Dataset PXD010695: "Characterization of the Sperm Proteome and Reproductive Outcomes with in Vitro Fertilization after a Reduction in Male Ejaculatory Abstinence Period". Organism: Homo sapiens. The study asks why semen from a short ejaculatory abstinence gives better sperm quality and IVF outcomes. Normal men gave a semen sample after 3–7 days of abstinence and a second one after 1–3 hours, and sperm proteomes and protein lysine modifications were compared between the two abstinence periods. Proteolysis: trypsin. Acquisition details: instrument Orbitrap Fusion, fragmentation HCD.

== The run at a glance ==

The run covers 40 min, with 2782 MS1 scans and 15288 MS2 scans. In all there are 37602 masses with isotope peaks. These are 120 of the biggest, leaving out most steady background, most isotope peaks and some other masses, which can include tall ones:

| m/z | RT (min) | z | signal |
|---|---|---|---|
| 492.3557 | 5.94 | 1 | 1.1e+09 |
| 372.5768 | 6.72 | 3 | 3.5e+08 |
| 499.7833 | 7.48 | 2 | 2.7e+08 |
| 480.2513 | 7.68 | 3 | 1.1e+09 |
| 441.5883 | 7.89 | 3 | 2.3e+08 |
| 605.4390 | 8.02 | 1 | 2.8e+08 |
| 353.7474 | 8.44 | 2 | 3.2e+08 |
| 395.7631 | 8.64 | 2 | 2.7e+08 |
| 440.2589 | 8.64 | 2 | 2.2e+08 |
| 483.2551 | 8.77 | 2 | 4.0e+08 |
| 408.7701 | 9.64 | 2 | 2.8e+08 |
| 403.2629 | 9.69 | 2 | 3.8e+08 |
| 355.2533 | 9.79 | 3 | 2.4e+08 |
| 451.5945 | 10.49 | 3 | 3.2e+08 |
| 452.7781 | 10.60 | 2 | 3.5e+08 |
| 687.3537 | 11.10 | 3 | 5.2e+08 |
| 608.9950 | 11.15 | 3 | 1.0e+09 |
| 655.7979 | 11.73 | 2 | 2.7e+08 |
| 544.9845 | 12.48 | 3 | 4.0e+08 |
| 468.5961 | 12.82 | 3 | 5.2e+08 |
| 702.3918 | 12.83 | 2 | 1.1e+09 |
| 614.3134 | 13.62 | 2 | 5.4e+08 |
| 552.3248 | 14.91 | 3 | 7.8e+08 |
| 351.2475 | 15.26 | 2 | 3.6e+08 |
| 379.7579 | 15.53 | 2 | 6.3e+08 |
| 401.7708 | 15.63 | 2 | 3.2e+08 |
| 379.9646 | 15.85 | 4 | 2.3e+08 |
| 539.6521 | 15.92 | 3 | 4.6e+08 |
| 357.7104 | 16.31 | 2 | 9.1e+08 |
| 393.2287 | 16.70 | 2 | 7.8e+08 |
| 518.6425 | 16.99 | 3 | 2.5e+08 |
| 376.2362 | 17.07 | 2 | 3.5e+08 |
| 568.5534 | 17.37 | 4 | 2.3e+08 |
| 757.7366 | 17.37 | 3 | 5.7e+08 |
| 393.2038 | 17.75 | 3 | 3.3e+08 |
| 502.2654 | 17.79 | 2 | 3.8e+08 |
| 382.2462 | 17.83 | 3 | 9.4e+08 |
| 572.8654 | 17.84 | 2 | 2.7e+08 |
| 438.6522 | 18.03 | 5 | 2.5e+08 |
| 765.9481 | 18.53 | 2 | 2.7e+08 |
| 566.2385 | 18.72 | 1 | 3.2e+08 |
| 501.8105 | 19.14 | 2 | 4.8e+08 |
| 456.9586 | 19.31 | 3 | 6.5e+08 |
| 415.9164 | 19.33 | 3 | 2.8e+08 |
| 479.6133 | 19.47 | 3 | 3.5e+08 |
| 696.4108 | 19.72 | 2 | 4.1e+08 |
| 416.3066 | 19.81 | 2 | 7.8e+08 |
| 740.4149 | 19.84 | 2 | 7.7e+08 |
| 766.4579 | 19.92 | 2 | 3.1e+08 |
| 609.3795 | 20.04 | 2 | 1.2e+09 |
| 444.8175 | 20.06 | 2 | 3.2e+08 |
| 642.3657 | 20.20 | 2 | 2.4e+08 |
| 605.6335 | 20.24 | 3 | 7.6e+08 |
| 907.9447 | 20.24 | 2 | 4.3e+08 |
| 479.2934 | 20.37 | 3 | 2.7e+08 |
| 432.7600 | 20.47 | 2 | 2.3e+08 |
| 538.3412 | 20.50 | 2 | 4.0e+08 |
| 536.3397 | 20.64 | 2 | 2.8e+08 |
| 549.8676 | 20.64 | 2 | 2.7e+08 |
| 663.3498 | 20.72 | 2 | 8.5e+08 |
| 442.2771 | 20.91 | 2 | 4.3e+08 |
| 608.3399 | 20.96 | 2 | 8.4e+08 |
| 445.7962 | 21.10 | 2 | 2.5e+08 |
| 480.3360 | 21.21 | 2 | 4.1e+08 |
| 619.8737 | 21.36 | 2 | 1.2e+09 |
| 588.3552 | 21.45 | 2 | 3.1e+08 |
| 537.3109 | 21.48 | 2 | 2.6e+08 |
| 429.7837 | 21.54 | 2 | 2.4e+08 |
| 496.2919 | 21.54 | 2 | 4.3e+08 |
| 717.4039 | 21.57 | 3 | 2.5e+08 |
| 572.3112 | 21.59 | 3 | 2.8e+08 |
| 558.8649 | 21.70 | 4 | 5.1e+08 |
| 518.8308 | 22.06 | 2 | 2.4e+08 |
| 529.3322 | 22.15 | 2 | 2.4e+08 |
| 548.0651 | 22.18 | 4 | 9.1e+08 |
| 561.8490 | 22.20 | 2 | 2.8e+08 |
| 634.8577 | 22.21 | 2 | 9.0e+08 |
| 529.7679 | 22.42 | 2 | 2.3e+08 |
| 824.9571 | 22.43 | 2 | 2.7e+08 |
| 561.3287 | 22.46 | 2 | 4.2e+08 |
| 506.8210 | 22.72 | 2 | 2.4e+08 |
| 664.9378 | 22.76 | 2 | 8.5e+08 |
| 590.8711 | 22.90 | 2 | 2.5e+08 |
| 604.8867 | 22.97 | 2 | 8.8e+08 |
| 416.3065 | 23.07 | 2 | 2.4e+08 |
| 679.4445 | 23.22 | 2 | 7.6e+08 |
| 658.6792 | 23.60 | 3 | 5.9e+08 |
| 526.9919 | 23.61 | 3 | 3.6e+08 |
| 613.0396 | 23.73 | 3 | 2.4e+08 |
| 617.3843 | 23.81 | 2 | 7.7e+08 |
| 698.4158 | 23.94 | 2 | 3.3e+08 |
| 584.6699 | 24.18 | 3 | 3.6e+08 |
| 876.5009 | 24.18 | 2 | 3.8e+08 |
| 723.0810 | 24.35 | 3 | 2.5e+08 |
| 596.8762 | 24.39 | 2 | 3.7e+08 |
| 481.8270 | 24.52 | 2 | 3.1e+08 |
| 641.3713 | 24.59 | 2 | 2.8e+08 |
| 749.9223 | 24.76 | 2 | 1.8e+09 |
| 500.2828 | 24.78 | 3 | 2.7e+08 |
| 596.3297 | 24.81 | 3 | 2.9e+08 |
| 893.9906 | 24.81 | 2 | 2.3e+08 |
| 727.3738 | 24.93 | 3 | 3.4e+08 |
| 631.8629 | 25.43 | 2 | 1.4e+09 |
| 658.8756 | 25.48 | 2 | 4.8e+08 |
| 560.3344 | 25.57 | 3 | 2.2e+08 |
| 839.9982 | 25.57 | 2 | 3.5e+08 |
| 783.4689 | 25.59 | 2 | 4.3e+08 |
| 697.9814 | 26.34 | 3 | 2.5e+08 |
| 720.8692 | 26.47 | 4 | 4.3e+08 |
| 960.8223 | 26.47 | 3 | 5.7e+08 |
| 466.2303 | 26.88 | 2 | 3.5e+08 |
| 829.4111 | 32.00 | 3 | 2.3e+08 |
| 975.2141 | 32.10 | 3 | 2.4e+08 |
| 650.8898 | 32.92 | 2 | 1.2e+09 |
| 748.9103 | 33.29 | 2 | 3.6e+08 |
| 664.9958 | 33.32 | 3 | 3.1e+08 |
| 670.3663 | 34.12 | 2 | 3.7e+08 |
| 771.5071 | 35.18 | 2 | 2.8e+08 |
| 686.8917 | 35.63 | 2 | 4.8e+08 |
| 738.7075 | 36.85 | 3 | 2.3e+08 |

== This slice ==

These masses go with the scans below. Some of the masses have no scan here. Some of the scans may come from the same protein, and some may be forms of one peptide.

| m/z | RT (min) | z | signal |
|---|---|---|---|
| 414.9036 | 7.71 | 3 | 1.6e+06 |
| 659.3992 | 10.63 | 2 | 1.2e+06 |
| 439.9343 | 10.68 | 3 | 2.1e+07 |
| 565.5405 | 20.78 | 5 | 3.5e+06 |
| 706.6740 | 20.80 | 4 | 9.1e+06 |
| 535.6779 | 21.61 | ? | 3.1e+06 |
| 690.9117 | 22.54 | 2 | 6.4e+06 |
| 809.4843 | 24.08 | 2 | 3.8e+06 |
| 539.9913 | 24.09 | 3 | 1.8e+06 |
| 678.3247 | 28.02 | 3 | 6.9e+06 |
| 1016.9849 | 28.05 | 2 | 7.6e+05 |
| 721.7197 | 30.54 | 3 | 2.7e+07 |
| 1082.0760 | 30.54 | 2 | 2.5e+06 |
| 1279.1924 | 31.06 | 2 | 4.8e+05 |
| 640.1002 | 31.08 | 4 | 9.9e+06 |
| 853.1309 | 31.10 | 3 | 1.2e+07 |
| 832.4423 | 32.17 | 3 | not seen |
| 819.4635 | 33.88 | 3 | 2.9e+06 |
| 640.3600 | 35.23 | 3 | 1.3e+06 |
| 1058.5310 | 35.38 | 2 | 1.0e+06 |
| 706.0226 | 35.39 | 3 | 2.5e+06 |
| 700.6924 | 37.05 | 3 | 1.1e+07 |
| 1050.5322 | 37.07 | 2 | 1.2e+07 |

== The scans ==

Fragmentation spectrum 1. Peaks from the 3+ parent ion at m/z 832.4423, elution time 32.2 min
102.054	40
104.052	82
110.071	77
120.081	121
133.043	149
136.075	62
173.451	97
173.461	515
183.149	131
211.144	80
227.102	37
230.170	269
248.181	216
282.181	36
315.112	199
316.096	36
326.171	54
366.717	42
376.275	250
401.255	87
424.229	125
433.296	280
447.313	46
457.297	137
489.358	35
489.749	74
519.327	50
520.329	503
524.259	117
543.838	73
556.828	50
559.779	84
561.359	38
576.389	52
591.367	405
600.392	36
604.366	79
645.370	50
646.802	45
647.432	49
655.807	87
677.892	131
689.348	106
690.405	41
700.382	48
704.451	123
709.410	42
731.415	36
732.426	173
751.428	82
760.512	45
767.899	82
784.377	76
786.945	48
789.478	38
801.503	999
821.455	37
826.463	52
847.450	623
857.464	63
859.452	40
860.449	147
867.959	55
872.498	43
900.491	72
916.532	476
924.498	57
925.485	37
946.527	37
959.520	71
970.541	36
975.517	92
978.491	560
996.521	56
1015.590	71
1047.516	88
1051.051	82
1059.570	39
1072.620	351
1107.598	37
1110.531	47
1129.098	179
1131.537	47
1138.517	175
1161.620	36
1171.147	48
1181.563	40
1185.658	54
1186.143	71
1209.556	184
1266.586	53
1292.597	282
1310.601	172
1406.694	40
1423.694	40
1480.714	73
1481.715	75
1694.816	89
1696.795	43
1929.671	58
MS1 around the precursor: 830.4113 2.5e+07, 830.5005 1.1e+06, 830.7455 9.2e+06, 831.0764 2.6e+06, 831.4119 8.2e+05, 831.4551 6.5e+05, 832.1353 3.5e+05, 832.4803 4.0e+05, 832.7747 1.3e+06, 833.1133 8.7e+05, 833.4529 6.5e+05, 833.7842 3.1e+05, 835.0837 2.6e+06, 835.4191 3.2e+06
Annotation: 801.503 (y6), 847.450 (b5), 978.491 (b6), 520.329 (y3), 916.532 (y7), 591.367 (y4), 1072.620 (y9), 1292.597 (b9-H2O), 433.296 (y2), 230.170 (cleaved tag), 376.275 (y1), 1209.556 (b8), 1138.517 (b7), 732.426 (b4), 1310.601 (b9), 133.043 (immonium C(cam)), 457.297 (b2), 183.149 (int(PL-CO)), 704.451 (y5), 120.081 (immonium F), 1694.816 (b13), 401.255 (y6++), 104.052 (immonium M), 211.144 (int(PL)), 604.366 (b3), 1481.715 (b11 iso1), 1480.714 (b11), 1015.590 (y8), 326.171 (int(DPL)), 1110.531 (a7), 1423.694 (b10), 1181.563 (a8), 282.181 (int(PLA))
ID: (+229.16)-VQFQDMC(+57.02)ATIGVDPLASGK(+229.16)
Estimated probability: 99%
Source protein: Vacuolar-sorting protein SNF8 (SNF8, Q96H20)

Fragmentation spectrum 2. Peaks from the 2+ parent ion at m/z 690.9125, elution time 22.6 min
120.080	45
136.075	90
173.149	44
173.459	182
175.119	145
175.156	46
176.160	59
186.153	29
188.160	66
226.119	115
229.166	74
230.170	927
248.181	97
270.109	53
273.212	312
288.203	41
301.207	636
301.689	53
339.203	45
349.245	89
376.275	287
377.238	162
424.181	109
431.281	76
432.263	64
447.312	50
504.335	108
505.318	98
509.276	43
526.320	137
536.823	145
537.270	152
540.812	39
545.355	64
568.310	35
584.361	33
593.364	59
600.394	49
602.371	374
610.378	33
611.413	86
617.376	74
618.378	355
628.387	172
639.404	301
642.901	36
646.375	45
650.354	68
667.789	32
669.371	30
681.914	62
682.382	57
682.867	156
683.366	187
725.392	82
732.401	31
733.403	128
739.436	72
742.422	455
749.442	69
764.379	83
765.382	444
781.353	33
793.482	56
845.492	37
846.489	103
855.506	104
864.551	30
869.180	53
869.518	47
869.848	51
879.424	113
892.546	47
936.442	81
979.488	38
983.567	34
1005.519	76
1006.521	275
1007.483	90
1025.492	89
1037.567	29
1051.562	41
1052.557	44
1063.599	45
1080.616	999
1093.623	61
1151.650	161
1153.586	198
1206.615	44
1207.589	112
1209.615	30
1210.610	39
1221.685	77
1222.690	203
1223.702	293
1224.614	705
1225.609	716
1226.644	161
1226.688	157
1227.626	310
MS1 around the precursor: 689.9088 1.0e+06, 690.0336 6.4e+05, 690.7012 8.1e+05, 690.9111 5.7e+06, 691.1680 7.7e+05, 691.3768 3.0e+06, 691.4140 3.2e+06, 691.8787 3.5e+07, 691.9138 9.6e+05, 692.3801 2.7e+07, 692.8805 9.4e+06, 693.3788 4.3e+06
Annotation: 1080.616 (y10), 230.170 (cleaved tag), 301.207 (b1), 742.422 (y7), 273.212 (a1), 639.404 (b4), 175.119 (y1), 526.320 (b3), 855.506 (y8), 611.413 (a4), 725.392 (y7-NH3), 1093.623 (b9), 793.482 (b6), 892.546 (b7), 1063.599 (y10-NH3), 339.203 (int(PQL)), 288.203 (y2), 540.812 (y10++), 568.310 (int(PGVSNI)), 983.567 (y9), 864.551 (a7)
ID: (+229.16)-APQLPGVSNIR
Estimated probability: 99%
Source protein: Sperm-associated antigen 8 (SPAG8, Q99932)
Further peaks fit a co-eluting peptide: (+229.16)-FC(+57.02)LDNGAK(+229.16) (2+, m/z 691.88): 376.275 (y1), 447.312 (y2), 504.335 (y3), 537.270 (b2), 618.378 (y4), 650.354 (b3), 733.403 (y5), 765.382 (b4), 846.489 (y6), 879.424 (b5), 936.442 (b6), 1006.521 (y7), 1007.483 (b7)

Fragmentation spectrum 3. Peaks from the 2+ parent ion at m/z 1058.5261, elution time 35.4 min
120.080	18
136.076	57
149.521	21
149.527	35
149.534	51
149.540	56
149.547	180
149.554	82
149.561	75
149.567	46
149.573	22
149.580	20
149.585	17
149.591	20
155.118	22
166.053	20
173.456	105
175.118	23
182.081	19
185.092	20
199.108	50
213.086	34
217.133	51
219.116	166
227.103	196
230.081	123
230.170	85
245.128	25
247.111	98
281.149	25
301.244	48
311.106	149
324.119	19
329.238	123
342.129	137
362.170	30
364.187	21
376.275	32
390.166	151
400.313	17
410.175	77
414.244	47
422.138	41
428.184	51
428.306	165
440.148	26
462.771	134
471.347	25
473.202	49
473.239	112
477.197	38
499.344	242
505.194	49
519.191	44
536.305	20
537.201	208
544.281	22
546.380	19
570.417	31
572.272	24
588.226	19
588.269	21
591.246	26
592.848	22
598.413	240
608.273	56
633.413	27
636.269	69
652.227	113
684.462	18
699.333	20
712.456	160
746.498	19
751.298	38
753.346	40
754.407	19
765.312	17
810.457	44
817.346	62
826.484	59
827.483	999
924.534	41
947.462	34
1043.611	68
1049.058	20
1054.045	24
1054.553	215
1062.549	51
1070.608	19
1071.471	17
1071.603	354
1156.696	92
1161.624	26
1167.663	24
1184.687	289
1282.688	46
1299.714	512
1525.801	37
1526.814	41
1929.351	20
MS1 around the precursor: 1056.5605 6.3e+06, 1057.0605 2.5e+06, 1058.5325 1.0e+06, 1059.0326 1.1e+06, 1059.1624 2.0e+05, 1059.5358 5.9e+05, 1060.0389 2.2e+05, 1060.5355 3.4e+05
Annotation: 827.483 (b6), 1299.714 (b10), 1071.603 (b8), 1184.687 (b9), 499.344 (b3), 598.413 (b4), 537.201 (int(PEYM(+15.99))), 227.103 (int(PE)), 219.116 (int(M(+15.99)V-CO)), 428.306 (b2), 712.456 (b5), 390.166 (int(PEY)), 311.106 (int(YM(+15.99))), 342.129 (int(DPE)), 329.238 (b1), 473.239 (int(DPFI)), 247.111 (int(M(+15.99)V)), 1156.696 (a9), 230.170 (cleaved tag), 410.175 (y3-H2O), 636.269 (int(PEYM(+15.99)V)), 1043.611 (a8), 817.346 (y6), 136.076 (immonium Y), 428.184 (y3), 217.133 (int(PF-CO)), 199.108 (int(PE-CO)), 505.194 (int(DPEY)), 301.244 (a1), 1282.688 (b10-NH3), 810.457 (b6-NH3), 1526.814 (b12 iso1), 924.534 (b7), 422.138 (int(EYM(+15.99)-H2O)), 753.346 (y6-CH4SO), 1525.801 (b12), 213.086 (int(DP)), 570.417 (a4), 591.246 (y4), 440.148 (int(EYM(+15.99))), 471.347 (a3), 281.149 (y2), 245.128 (int(PF)), 1167.663 (b9-NH3), 364.187 (y3-CH4SO), 185.092 (int(DP-CO)), 699.333 (int(PFIDPE)), 324.119 (int(DPE-H2O)), 182.081 (y1), 684.462 (a5), 120.080 (immonium F), 400.313 (a2)
ID: (+229.16)-VVAVNDPFIDPEYM(+15.99)VY
Estimated probability: 99%
Source protein: Glyceraldehyde-3-phosphate dehydrogenase, testis-specific (GAPDHS, O14556)

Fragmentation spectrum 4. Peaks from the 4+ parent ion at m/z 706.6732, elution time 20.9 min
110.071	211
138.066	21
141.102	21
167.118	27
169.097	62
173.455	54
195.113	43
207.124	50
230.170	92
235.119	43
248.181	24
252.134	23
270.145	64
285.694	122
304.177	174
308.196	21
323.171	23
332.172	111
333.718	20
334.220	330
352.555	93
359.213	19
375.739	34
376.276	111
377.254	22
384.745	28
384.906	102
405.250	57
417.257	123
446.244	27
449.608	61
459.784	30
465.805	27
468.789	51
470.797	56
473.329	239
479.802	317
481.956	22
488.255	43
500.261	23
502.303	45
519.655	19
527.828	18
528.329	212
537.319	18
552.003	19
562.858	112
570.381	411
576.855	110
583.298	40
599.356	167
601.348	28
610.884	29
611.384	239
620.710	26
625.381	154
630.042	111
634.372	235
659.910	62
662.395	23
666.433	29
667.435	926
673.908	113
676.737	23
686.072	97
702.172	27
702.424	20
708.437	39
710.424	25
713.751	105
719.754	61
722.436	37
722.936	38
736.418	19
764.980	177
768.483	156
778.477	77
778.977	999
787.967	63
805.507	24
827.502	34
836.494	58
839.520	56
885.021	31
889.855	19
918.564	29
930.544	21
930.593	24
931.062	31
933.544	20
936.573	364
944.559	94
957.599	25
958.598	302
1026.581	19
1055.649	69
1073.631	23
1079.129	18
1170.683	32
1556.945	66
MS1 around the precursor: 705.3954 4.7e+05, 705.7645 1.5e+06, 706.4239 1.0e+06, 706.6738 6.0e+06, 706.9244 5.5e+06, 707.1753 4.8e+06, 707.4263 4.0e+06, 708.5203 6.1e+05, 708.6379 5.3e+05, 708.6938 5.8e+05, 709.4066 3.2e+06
Annotation: 778.977 (b10++), 667.435 (y4), 570.381 (y3), 936.573 (y7), 334.220 (y4++), 479.802 (b4++), 958.598 (b4), 473.329 (y2), 634.372 (y10++), 528.329 (b5++), 110.071 (immonium H), 599.356 (int(PPPPPL)), 768.483 (y5), 625.381 (b7++), 285.694 (y3++), 673.908 (b8++), 376.276 (y1), 630.042 (b13+++), 332.172 (int(PPH)), 576.855 (b6++), 686.072 (b15+++), 944.559 (b13++), 230.170 (cleaved tag), 1055.649 (b5), 1556.945 (b10), 270.145 (int(PAT)), 787.967 (y13++), 169.097 (int(PA)), 719.754 (b16+++), 836.494 (y14++), 405.250 (int(PPPL)), 839.520 (y6), 470.797 (b4-H2O++), 468.789 (y7++), 207.124 (int(PH-CO)), 502.303 (int(PPPPL)), 488.255 (b2), 235.119 (int(PH)), 195.113 (int(PP)), 722.936 (b9++ iso1), 722.436 (b9++), 375.739 (y5-H2O++), 827.502 (b11++), 1170.683 (y9), 885.021 (y15++), 459.784 (y7-H2O++), 918.564 (y7-H2O), 384.745 (y5++), 702.172 (precursor-H2O++++), 167.118 (int(PP-CO)), 500.261 (int(PPHPA)), 1073.631 (y8), 252.134 (int(PAT-H2O)), 662.395 (b14+++), 308.196 (int(PPL)), 141.102 (int(PA-CO)), 933.544 (y16++), 702.424 (precursor-NH3++++), 359.213 (b1), 537.319 (y8++), 1079.129 (b16++)
ID: (+229.16)-EEIK(+229.16)PPPPPLPPHPATPPPK(+229.16)
Estimated probability: 99%
Source protein: Glyceraldehyde-3-phosphate dehydrogenase, testis-specific (GAPDHS, O14556)

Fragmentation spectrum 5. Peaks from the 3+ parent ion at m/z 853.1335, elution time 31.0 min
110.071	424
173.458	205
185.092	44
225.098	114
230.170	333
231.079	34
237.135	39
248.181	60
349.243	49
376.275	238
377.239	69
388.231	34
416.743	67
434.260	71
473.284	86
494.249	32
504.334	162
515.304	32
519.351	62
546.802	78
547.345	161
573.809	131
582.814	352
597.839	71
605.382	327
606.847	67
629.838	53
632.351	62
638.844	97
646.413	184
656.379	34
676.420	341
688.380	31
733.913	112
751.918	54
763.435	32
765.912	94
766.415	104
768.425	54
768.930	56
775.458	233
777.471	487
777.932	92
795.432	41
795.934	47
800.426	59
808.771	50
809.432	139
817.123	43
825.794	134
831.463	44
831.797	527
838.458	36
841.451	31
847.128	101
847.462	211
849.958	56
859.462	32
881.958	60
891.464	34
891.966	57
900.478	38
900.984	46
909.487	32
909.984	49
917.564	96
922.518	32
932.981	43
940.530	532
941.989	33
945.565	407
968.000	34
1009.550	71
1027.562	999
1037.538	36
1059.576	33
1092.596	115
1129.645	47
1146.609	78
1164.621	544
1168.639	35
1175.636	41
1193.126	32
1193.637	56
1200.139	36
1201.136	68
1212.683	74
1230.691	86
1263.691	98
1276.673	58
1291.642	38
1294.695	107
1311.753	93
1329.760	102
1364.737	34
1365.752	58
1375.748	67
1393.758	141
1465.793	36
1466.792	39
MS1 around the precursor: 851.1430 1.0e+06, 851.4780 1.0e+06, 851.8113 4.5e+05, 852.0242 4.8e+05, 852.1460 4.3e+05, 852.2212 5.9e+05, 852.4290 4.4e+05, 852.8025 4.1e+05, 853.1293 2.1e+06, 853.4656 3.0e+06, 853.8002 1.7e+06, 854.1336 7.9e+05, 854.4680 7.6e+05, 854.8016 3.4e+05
Annotation: 1027.562 (y7), 1164.621 (y8), 940.530 (y6), 831.797 (precursor-CH4SO+++), 777.471 (y5), 110.071 (immonium H), 945.565 (b7), 582.814 (y8++), 676.420 (y4), 230.170 (cleaved tag), 605.382 (y3), 376.275 (y1), 775.458 (b5), 847.462 (precursor-NH3+++), 646.413 (b4), 504.334 (y2), 547.345 (b3), 1393.758 (b11), 809.432 (b13++), 573.809 (y8-H2O++), 1092.596 (b8), 225.098 (int(HS)), 1294.695 (b10), 766.415 (b12++ iso1), 1329.760 (b11-CH4SO), 847.128 (precursor-H2O+++), 1263.691 (y9), 917.564 (a7), 765.912 (b12++), 1230.691 (b10-CH4SO), 1146.609 (y8-H2O), 434.260 (b2), 1009.550 (y7-H2O), 377.239 (b1), 1375.748 (b11-H2O), 519.351 (a3), 632.351 (y9++), 881.958 (b14-H2O++), 800.426 (b13-H2O++), 1276.673 (b10-H2O), 891.966 (y14++), 1193.637 (b9), 349.243 (a1), 1129.645 (b9-CH4SO), 1175.636 (b9-H2O), 237.135 (int(VH)), 1466.792 (y11 iso1), 1465.793 (y11), 1364.737 (y10), 968.000 (b16-H2O++), 922.518 (y6-H2O)
ID: (+229.16)-FGIVEGLM(+15.99)TTVHSYTATQK(+229.16)
Estimated probability: 99%
Source protein: Glyceraldehyde-3-phosphate dehydrogenase, testis-specific (GAPDHS, O14556)

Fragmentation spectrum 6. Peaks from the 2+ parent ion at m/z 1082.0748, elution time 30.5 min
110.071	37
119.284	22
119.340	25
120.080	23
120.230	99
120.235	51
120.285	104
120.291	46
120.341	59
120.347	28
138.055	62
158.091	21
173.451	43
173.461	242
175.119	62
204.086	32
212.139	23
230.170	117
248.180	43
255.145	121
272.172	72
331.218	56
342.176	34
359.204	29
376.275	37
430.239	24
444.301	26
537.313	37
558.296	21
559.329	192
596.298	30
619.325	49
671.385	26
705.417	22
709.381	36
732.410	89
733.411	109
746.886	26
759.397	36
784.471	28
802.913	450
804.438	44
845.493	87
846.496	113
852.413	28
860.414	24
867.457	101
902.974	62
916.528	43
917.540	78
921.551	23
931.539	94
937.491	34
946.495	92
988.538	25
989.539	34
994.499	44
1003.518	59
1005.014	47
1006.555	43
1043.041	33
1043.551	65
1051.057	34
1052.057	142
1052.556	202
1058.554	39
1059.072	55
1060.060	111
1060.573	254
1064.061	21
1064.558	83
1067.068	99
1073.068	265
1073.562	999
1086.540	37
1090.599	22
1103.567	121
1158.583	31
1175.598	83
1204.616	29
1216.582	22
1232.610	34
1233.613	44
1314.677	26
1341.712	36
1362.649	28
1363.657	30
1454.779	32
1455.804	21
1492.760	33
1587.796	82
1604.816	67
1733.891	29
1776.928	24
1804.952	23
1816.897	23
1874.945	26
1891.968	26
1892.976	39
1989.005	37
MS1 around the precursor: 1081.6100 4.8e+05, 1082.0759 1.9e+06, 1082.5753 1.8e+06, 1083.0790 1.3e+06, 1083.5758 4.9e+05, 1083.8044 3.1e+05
Annotation: 1073.562 (precursor-NH3++), 802.913 (y13++), 1073.068 (precursor-H2O++), 1060.573 (y9), 559.329 (b3), 1103.567 (b7), 255.145 (y2-NH3), 230.170 (cleaved tag), 867.457 (b12++), 931.539 (y8), 946.495 (b14++), 1175.598 (y10), 1587.796 (y13-NH3), 272.172 (y2), 1604.816 (y13), 1043.551 (y9-NH3), 175.119 (y1), 902.974 (b13++), 331.218 (b1), 1233.613 (b8 iso1), 1892.976 (b14 iso1), 1086.540 (b7-NH3), 1989.005 (b15), 759.397 (y12++), 1232.610 (b8), 342.176 (y3-NH3), 937.491 (b14-H2O++), 1492.760 (b10), 1158.583 (y10-NH3), 1363.657 (b9-NH3 iso1), 1733.891 (b12), 359.204 (y3), 1204.616 (a8), 784.471 (y7), 1362.649 (b9-NH3), 671.385 (y6), 1891.968 (b14), 746.886 (b10++), 1874.945 (b14-NH3), 444.301 (b2), 1314.677 (y11-NH3), 988.538 (b6), 860.414 (y14++), 430.239 (y4), 120.080 (immonium F), 1804.952 (b13), 558.296 (y5), 158.091 (y1-NH3)
ID: (+229.16)-TLDSWRDEFLIQASPR
Estimated probability: 99%
Source protein: Ras-related protein Rab-7a (RAB7A, P51149)

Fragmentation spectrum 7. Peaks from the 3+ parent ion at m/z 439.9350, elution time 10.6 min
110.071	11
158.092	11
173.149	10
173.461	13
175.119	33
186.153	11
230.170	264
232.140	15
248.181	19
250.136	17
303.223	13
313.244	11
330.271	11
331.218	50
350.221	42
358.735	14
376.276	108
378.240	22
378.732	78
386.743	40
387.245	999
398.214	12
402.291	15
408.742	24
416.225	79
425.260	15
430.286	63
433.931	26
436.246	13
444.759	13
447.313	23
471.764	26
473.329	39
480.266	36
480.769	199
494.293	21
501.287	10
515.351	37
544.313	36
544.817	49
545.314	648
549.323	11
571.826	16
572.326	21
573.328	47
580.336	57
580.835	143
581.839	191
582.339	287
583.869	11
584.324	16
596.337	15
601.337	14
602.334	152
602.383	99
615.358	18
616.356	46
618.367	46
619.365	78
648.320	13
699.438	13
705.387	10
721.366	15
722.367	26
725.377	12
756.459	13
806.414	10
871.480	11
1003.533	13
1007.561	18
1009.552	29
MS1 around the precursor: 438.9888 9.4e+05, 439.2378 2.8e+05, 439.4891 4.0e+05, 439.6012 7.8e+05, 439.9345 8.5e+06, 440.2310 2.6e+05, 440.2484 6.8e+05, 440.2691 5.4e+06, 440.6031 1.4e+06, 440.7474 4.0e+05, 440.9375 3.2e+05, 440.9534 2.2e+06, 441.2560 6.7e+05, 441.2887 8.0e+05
Annotation: 387.245 (y5++), 545.314 (b3), 230.170 (cleaved tag), 602.334 (b4), 376.276 (y1), 602.383 (y3-NH3), 378.732 (y5-NH3++), 430.286 (b2), 331.218 (b1), 350.221 (y4-NH3++), 515.351 (y2-NH3), 433.931 (precursor-H2O+++), 471.764 (b7++), 378.240 (y5-H2O++), 494.293 (y7++), 584.324 (b4-H2O), 402.291 (a2), 358.735 (y4++), 303.223 (a1), 756.459 (y5-NH3), 444.759 (y6++), 436.246 (y6-NH3++), 699.438 (y4-NH3), 398.214 (int(GPSR)), 871.480 (y6-NH3)
ID: (+229.16)-TVDGPSRK(+229.16)
Estimated probability: 99%
Source protein: Glyceraldehyde-3-phosphate dehydrogenase, testis-specific (GAPDHS, O14556)

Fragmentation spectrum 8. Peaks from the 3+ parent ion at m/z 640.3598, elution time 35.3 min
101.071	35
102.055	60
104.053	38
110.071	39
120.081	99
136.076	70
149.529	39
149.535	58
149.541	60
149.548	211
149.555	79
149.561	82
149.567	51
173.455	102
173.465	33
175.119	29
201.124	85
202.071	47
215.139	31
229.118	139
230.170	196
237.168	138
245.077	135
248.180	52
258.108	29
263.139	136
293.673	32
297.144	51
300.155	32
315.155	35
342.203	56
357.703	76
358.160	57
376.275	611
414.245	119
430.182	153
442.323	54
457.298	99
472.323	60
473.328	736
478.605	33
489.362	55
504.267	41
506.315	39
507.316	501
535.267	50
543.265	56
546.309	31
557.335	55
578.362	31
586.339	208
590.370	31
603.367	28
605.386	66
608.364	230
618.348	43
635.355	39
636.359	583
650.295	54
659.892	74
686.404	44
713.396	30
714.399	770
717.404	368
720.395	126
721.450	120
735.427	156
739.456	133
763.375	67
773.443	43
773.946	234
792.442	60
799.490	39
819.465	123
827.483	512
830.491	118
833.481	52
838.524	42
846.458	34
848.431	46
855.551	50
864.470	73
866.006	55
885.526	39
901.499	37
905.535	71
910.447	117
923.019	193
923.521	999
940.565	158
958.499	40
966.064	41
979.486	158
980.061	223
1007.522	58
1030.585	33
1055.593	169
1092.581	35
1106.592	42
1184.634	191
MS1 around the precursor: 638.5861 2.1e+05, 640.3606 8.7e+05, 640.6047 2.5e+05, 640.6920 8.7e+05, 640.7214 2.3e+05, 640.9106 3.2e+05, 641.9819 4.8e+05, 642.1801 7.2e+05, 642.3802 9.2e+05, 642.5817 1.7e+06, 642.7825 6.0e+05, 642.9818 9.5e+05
Annotation: 714.399 (b4), 376.275 (y1), 636.359 (y3), 827.483 (b5), 507.316 (y2), 586.339 (b3), 230.170 (cleaved tag), 1184.634 (b8), 1055.593 (b7), 940.565 (b6), 735.427 (y4), 457.298 (b2), 864.470 (y5), 102.055 (immonium E), 358.160 (int(LDE)), 342.203 (int(ILD)), 686.404 (a4), 618.348 (y3-H2O), 799.490 (a5), 104.053 (immonium M), 101.071 (immonium Q), 1092.581 (y7), 846.458 (y5-H2O)
ID: (+229.16)-NIEQILDEVEMK(+229.16)
Estimated probability: 99%
Source protein: Inactive serine/threonine-protein kinase TEX14 (TEX14, Q8IWB6)

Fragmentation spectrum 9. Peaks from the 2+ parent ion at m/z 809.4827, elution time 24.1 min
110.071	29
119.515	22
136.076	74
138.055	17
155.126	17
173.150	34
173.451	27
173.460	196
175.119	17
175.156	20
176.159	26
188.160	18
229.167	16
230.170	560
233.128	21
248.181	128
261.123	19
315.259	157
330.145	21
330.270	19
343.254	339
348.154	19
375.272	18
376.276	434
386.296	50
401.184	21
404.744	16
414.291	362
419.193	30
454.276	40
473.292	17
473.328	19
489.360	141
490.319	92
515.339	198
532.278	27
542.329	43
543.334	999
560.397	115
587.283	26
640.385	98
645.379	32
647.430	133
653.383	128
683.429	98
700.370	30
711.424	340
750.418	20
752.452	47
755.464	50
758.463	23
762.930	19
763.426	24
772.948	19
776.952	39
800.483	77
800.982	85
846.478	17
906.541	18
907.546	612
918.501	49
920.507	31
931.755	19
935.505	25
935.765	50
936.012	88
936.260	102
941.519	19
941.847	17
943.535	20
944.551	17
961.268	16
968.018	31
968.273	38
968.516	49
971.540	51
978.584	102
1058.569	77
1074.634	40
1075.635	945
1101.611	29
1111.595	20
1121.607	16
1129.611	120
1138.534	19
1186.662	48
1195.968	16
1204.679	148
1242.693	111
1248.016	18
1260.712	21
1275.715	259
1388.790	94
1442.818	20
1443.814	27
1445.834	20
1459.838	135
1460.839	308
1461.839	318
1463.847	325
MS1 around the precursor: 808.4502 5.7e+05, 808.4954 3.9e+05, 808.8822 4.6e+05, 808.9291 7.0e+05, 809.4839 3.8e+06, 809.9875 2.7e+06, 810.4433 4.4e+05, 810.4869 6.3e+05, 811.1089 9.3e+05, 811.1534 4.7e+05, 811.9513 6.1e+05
Annotation: 543.334 (b3), 1075.635 (y8), 907.546 (y6), 230.170 (cleaved tag), 376.276 (y1), 414.291 (b2), 711.424 (b5), 343.254 (b1), 1275.715 (y10), 515.339 (a3), 315.259 (a1), 1204.679 (y9), 489.360 (y2), 647.430 (y4), 1129.611 (b9), 560.397 (y3), 1242.693 (b10), 978.584 (y7), 640.385 (b4), 683.429 (a5), 800.982 (precursor-H2O++ iso1), 800.483 (precursor-H2O++), 1058.569 (b8), 136.076 (immonium Y), 971.540 (b7), 386.296 (a2), 1186.662 (y9-H2O), 454.276 (y6++), 419.193 (int(APYS)), 1101.611 (a9), 532.278 (int(PYSAI)), 587.283 (int(PAPYSA)), 233.128 (int(PY-CO)), 330.145 (int(PYS-H2O)), 1111.595 (b9-H2O), 261.123 (int(PY)), 348.154 (int(PYS))
ID: (+229.16)-LAQ(+0.98)PAPYSAIK(+229.16)
Estimated probability: 99%
Source protein: Glyceraldehyde-3-phosphate dehydrogenase, testis-specific (GAPDHS, O14556)

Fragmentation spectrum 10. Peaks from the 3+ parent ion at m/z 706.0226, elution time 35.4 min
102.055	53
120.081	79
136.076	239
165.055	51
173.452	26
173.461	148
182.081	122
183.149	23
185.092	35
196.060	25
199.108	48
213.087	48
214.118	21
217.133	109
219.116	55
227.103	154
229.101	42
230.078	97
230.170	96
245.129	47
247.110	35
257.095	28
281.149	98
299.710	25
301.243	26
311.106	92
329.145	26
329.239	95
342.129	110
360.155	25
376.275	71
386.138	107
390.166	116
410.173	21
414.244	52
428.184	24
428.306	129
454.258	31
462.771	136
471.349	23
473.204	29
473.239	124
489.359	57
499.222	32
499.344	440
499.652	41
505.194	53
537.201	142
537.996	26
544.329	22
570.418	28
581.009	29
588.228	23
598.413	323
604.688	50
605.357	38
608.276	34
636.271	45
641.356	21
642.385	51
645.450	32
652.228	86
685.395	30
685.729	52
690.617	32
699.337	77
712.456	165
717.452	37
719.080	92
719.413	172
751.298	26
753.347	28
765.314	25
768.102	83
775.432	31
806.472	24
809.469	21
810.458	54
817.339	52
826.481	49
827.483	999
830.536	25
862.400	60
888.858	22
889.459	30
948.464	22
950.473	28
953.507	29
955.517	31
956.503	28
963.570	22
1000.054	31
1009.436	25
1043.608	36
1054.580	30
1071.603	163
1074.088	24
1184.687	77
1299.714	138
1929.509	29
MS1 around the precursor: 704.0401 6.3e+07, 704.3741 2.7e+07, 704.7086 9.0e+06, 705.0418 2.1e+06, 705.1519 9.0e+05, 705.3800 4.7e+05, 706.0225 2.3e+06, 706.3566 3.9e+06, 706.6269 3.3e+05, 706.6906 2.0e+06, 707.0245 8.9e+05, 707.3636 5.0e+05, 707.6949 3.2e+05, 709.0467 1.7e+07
The same neutral mass as scan 3, in a different charge state and at about the same time. Recurring here: that scan's b6, b8, b9, b10, y1, y2, y3 and y6.
Annotation: 827.483 (b6), 499.344 (b3), 598.413 (b4), 136.076 (immonium Y), 712.456 (b5), 1071.603 (b8), 227.103 (int(PE)), 537.201 (int(PEYM(+15.99))), 1299.714 (b10), 428.306 (b2), 473.239 (int(DPFI)), 182.081 (y1), 390.166 (int(PEY)), 342.129 (int(DPE)), 217.133 (int(PF-CO)), 281.149 (y2), 230.078 (int(ND)), 230.170 (cleaved tag), 329.239 (b1), 311.106 (int(YM(+15.99))), 120.081 (immonium F), 1184.687 (b9), 699.337 (int(PFIDPE)), 219.116 (int(M(+15.99)V-CO)), 810.458 (b6-NH3), 102.055 (immonium E), 505.194 (int(DPEY)), 817.339 (y6), 213.087 (int(DP)), 199.108 (int(PE-CO)), 245.129 (int(PF)), 636.271 (int(PEYM(+15.99)V)), 1043.608 (a8), 247.110 (int(M(+15.99)V)), 185.092 (int(DP-CO)), 1054.580 (b8-NH3), 570.418 (a4), 753.347 (y6-CH4SO), 329.145 (int(VND)), 301.243 (a1), 360.155 (int(DPF)), 428.184 (y3), 471.349 (a3), 809.469 (b6-H2O), 214.118 (int(VN)), 410.173 (y3-H2O)
ID: (+229.16)-VVAVNDPFIDPEYM(+15.99)VY
Estimated probability: 99%
Source protein: Glyceraldehyde-3-phosphate dehydrogenase, testis-specific (GAPDHS, O14556)

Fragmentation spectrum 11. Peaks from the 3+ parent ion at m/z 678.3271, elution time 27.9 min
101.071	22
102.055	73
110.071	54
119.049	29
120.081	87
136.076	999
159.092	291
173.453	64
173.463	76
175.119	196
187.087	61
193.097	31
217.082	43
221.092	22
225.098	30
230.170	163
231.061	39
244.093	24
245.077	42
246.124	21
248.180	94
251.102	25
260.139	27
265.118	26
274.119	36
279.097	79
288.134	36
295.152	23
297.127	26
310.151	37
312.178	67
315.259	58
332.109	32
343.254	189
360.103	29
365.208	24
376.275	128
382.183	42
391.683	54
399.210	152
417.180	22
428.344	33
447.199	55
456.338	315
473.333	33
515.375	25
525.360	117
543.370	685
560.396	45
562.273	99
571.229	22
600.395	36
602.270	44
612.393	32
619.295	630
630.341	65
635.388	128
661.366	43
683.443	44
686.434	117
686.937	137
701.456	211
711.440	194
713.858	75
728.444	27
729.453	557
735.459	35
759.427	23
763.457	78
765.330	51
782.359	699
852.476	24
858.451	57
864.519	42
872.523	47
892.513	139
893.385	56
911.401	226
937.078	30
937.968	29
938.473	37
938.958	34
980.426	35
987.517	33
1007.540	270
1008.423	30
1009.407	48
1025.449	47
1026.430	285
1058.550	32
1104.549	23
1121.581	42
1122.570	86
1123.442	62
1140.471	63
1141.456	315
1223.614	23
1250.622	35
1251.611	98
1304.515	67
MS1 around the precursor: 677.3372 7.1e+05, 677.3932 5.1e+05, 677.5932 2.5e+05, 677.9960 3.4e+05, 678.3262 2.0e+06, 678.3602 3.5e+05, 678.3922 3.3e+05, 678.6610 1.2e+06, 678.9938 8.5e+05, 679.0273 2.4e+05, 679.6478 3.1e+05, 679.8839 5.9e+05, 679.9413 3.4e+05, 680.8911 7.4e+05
Annotation: 136.076 (immonium Y), 782.359 (y6), 543.370 (b3), 619.295 (y5), 729.453 (b4), 456.338 (b2), 1141.456 (y9), 159.092 (immonium W), 1026.430 (y8), 1007.540 (b6), 911.401 (y7), 701.456 (a4), 175.119 (y1), 711.440 (b4-H2O), 343.254 (b1), 230.170 (cleaved tag), 399.210 (y3), 892.513 (b5), 525.360 (b3-H2O), 562.273 (y4), 1251.611 (b8), 1122.570 (b7), 279.097 (int(YD)), 102.055 (immonium E), 1304.515 (y10), 312.178 (y2), 1123.442 (y9-H2O), 315.259 (a1), 893.385 (y7-H2O), 447.199 (y7-H2O++), 110.071 (immonium H), 391.683 (y6++), 765.330 (y6-NH3), 1009.407 (y8-NH3), 602.270 (y5-NH3), 217.082 (int(N(+0.98)E-CO)), 382.183 (y3-NH3), 864.519 (a5), 245.077 (int(N(+0.98)E)), 231.061 (int(DN(+0.98))), 310.151 (y5++), 274.119 (int(SW)), 428.344 (a2), 193.097 (int(YG-CO)), 225.098 (int(SH)), 1008.423 (y8-H2O), 360.103 (int(DN(+0.98)E)), 251.102 (int(YS)), 515.375 (a3), 295.152 (y2-NH3), 1104.549 (b7-H2O), 1223.614 (a8), 221.092 (int(YG)), 571.229 (y9++), 246.124 (int(SW-CO))
ID: (+229.16)-LISWYDN(+0.98)EYGYSHR
Estimated probability: 99%
Source protein: Glyceraldehyde-3-phosphate dehydrogenase, testis-specific (GAPDHS, O14556)

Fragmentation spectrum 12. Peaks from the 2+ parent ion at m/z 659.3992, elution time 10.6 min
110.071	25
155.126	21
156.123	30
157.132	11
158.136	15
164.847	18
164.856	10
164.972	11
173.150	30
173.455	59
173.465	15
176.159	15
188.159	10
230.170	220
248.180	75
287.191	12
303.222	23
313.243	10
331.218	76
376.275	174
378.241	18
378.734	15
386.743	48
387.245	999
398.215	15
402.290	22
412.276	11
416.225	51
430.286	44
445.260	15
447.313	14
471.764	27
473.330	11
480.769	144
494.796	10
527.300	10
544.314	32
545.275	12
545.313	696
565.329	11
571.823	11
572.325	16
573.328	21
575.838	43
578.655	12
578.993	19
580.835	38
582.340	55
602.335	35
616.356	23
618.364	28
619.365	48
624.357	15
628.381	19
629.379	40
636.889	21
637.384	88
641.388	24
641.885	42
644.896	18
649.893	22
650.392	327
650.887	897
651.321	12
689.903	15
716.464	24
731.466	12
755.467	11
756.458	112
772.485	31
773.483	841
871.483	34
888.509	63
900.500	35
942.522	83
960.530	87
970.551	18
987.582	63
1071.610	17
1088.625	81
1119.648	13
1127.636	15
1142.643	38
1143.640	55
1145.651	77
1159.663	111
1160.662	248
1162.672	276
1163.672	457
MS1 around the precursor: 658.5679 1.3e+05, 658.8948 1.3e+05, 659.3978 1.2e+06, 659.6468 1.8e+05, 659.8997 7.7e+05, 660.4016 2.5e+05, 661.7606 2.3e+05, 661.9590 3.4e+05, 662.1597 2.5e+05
The same neutral mass as scan 7, at another charge and at about the same time. Recurring here: that scan's b1, b2, b3, b4, b7++, y1 and y5++.
Annotation: 387.245 (y5++), 650.887 (precursor-NH3++), 773.483 (y5), 545.313 (b3), 650.392 (precursor-H2O++), 230.170 (cleaved tag), 376.275 (y1), 756.458 (y5-NH3), 942.522 (b7), 331.218 (b1), 888.509 (y6), 987.582 (y7), 430.286 (b2), 602.335 (b4), 871.483 (y6-NH3), 471.764 (b7++), 716.464 (y4), 303.222 (a1), 402.290 (a2), 378.241 (y5-H2O++), 970.551 (y7-NH3), 398.215 (int(GPSR)), 378.734 (y5-NH3++), 755.467 (y5-H2O), 412.276 (b2-H2O), 527.300 (b3-H2O)
ID: (+229.16)-TVDGPSRK(+229.16)
Estimated probability: 95%
Source protein: Glyceraldehyde-3-phosphate dehydrogenase, testis-specific (GAPDHS, O14556)

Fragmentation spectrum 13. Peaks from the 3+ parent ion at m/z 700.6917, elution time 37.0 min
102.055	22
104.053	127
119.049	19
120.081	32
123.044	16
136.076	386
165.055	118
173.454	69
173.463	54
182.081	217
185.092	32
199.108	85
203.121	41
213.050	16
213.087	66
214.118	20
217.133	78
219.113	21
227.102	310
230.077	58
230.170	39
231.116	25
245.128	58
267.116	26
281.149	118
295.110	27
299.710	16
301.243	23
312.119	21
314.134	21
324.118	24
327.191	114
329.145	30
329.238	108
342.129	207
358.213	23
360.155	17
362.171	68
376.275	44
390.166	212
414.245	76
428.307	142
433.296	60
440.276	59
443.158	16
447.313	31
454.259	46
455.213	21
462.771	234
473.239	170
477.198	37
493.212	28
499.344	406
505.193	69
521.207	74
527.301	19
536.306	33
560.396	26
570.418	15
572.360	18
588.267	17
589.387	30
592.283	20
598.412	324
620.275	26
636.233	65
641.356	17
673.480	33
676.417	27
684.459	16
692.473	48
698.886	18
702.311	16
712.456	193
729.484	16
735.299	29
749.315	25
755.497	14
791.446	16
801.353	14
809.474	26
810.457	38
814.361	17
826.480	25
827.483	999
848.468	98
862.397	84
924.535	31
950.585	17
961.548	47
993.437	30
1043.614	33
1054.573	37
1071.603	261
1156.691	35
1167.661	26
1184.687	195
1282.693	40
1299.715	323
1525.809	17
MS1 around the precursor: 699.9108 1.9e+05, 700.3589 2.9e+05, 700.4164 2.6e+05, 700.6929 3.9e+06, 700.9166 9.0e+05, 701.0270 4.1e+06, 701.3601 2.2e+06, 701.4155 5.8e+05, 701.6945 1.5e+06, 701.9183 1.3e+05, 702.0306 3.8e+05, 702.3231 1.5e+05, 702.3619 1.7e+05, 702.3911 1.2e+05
Relative to scan 3, the neutral mass is about 15.98 Da lighter. Shared peaks include that scan's b6, b7, b8, b9, b10, b12, y1 and y2. Shifted by that mass: that scan's y6 to 801.353.
Annotation: 827.483 (b6), 499.344 (b3), 136.076 (immonium Y), 598.412 (b4), 1299.715 (b10), 227.102 (int(PE)), 1071.603 (b8), 182.081 (y1), 390.166 (int(PEY)), 342.129 (int(DPE)), 1184.687 (b9), 712.456 (b5), 473.239 (int(DPFI)), 428.307 (b2), 104.053 (immonium M), 281.149 (y2), 329.238 (b1), 199.108 (int(PE-CO)), 217.133 (int(PF-CO)), 521.207 (int(PEYM)), 505.193 (int(DPEY)), 213.087 (int(DP)), 230.077 (int(ND)), 245.128 (int(PF)), 203.121 (int(MV-CO)), 1282.693 (b10-NH3), 230.170 (cleaved tag), 810.457 (b6-NH3), 1054.573 (b8-NH3), 1156.691 (a9), 1043.614 (a8), 185.092 (int(DP-CO)), 120.081 (immonium F), 924.535 (b7), 329.145 (int(VND)), 295.110 (int(YM)), 1167.661 (b9-NH3), 809.474 (b6-H2O), 267.116 (int(YM-CO)), 620.275 (int(PEYMV)), 231.116 (int(MV)), 324.118 (int(DPE-H2O)), 301.243 (a1), 358.213 (int(PFI)), 102.055 (immonium E), 455.213 (int(IDPE)), 214.118 (int(VN)), 1525.809 (b12), 360.155 (int(DPF)), 684.459 (a5), 570.418 (a4), 801.353 (y6)
ID: (+229.16)-VVAVNDPFIDPEYMVY
Estimated probability: 99%
Source protein: Glyceraldehyde-3-phosphate dehydrogenase, testis-specific (GAPDHS, O14556)

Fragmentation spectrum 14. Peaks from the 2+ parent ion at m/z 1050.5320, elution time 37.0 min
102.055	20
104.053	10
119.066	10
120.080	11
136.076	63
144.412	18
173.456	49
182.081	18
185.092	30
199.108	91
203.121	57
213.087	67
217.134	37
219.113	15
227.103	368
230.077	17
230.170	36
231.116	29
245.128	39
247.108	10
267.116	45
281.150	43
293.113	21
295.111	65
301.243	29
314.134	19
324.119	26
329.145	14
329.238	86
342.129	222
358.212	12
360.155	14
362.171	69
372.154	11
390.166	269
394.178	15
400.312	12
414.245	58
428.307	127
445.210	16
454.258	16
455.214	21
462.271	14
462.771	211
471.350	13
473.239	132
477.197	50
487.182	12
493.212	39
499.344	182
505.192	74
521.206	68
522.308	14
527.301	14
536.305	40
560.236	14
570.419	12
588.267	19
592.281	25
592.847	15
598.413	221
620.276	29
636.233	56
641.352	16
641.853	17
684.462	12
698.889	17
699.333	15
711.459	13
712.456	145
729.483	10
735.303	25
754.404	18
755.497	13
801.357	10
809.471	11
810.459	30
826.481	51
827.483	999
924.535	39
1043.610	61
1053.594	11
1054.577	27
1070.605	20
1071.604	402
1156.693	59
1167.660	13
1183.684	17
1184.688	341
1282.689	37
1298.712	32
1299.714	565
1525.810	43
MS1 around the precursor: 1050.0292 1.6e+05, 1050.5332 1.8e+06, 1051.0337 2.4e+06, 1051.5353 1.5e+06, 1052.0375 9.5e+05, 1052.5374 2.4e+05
Same neutral mass as scan 13, in a different charge state and at about the same time. Shared peaks include that scan's b6, b7, b8, b9, b10, b12, y1 and y2.
Annotation: 827.483 (b6), 1299.714 (b10), 1071.604 (b8), 227.103 (int(PE)), 1184.688 (b9), 390.166 (int(PEY)), 342.129 (int(DPE)), 598.413 (b4), 499.344 (b3), 712.456 (b5), 473.239 (int(DPFI)), 428.307 (b2), 199.108 (int(PE-CO)), 329.238 (b1), 505.192 (int(DPEY)), 521.206 (int(PEYM)), 213.087 (int(DP)), 295.111 (int(YM)), 136.076 (immonium Y), 1043.610 (a8), 1156.693 (a9), 203.121 (int(MV-CO)), 267.116 (int(YM-CO)), 281.150 (y2), 1525.810 (b12), 924.535 (b7), 245.128 (int(PF)), 1282.689 (b10-NH3), 217.134 (int(PF-CO)), 230.170 (cleaved tag), 185.092 (int(DP-CO)), 810.459 (b6-NH3), 620.276 (int(PEYMV)), 231.116 (int(MV)), 301.243 (a1), 1054.577 (b8-NH3), 324.119 (int(DPE-H2O)), 293.113 (int(EY)), 455.214 (int(IDPE)), 102.055 (immonium E), 182.081 (y1), 230.077 (int(ND)), 394.178 (y3-H2O), 699.333 (int(PFIDPE)), 329.145 (int(VND)), 360.155 (int(DPF)), 1167.660 (b9-NH3), 471.350 (a3), 358.212 (int(PFI)), 570.419 (a4), 684.462 (a5), 400.312 (a2), 1053.594 (b8-H2O), 809.471 (b6-H2O), 120.080 (immonium F), 372.154 (int(PEY-H2O)), 104.053 (immonium M)
ID: (+229.16)-VVAVNDPFIDPEYMVY
Estimated probability: 99%
Source protein: Glyceraldehyde-3-phosphate dehydrogenase, testis-specific (GAPDHS, O14556)

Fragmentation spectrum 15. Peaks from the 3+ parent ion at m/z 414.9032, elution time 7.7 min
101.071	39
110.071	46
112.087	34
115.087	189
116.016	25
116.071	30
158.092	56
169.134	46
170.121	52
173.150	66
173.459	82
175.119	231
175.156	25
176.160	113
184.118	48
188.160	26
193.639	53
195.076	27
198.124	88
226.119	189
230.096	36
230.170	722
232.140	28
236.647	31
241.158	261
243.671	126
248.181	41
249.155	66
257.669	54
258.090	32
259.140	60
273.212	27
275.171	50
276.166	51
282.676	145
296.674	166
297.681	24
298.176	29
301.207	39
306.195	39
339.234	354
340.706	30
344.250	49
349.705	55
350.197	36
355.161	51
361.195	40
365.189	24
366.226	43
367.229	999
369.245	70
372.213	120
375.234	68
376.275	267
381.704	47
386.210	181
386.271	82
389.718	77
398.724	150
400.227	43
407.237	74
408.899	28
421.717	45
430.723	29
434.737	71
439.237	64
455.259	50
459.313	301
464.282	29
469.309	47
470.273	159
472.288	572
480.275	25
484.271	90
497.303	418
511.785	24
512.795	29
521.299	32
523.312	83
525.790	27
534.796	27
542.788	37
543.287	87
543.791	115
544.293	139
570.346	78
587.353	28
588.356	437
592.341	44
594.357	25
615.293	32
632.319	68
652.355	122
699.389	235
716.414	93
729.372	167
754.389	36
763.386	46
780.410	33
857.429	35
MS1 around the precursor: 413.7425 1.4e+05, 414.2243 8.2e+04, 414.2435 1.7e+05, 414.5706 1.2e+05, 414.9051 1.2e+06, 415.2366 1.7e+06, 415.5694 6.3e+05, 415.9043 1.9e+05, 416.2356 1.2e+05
Annotation: 230.170 (cleaved tag), 472.288 (y4), 497.303 (b2-NH3), 175.119 (y1), 386.210 (b4++), 729.372 (y6), 484.271 (b6++), 386.271 (b1), 434.737 (b5++), 632.319 (y5), 375.234 (y3), 249.155 (b2-NH3++), 259.140 (y2-NH3), 158.092 (y1-NH3), 257.669 (b2++), 193.639 (b1++), 276.166 (y2), 455.259 (y4-NH3), 306.195 (b3++), 101.071 (immonium Q), 754.389 (b4-NH3), 857.429 (y7), 112.087 (immonium R-NH3), 615.293 (y5-NH3), 236.647 (y4++), 298.176 (int(PVT)), 408.899 (precursor-H2O+++), 534.796 (b7++), 525.790 (b7-H2O++), 594.357 (b3-NH3), 297.681 (b3-NH3++), 365.189 (y6++)
ID: (+229.16)-RQPC(+57.02)PVTR
Estimated probability: 99%
Source protein: Glyceraldehyde-3-phosphate dehydrogenase, testis-specific (GAPDHS, O14556)

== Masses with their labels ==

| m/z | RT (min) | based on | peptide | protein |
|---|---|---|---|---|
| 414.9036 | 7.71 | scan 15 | (+229.16)-RQPC(+57.02)PVTR | GAPDHS |
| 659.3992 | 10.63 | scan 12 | (+229.16)-TVDGPSRK(+229.16) | GAPDHS |
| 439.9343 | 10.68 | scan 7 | (+229.16)-TVDGPSRK(+229.16) | GAPDHS |
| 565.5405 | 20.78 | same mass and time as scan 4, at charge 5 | (+229.16)-EEIK(+229.16)PPPPPLPPHPATPPPK(+229.16) | GAPDHS |
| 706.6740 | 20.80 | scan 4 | (+229.16)-EEIK(+229.16)PPPPPLPPHPATPPPK(+229.16) | GAPDHS |
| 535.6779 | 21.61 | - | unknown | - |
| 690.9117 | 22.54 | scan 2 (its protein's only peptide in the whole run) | (+229.16)-APQLPGVSNIR | SPAG8 (rests on one peptide) |
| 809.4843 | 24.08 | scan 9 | (+229.16)-LAQ(+0.98)PAPYSAIK(+229.16) | GAPDHS |
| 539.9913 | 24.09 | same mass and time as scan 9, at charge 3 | (+229.16)-LAQ(+0.98)PAPYSAIK(+229.16) | GAPDHS |
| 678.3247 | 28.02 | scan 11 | (+229.16)-LISWYDN(+0.98)EYGYSHR | GAPDHS |
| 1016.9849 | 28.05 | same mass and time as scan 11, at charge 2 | (+229.16)-LISWYDN(+0.98)EYGYSHR | GAPDHS |
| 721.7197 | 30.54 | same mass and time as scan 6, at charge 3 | (+229.16)-TLDSWRDEFLIQASPR | RAB7A |
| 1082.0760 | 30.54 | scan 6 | (+229.16)-TLDSWRDEFLIQASPR | RAB7A |
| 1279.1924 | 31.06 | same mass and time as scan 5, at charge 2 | (+229.16)-FGIVEGLM(+15.99)TTVHSYTATQK(+229.16) | GAPDHS |
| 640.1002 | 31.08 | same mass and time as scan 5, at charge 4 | (+229.16)-FGIVEGLM(+15.99)TTVHSYTATQK(+229.16) | GAPDHS |
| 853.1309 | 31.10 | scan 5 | (+229.16)-FGIVEGLM(+15.99)TTVHSYTATQK(+229.16) | GAPDHS |
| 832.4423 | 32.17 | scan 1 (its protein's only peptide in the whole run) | (+229.16)-VQFQDMC(+57.02)ATIGVDPLASGK(+229.16) | SNF8 (rests on one peptide) |
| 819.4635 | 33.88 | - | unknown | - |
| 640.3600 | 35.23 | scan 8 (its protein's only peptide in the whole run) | (+229.16)-NIEQILDEVEMK(+229.16) | TEX14 (rests on one peptide) |
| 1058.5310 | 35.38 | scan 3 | (+229.16)-VVAVNDPFIDPEYM(+15.99)VY | GAPDHS |
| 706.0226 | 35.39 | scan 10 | (+229.16)-VVAVNDPFIDPEYM(+15.99)VY | GAPDHS |
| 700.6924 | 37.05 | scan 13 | (+229.16)-VVAVNDPFIDPEYMVY | GAPDHS |
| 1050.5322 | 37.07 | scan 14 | (+229.16)-VVAVNDPFIDPEYMVY | GAPDHS |

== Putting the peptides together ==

- Scans 3, 4, 5, 7, 9, 10, 11, 12, 13, 14 and 15: 7 peptides of Glyceraldehyde-3-phosphate dehydrogenase, testis-specific (GAPDHS, O14556). These scans cover residues 18-25, 49-68, 101-116, 240-266, 321-331 and 382-395 of its 408 residues.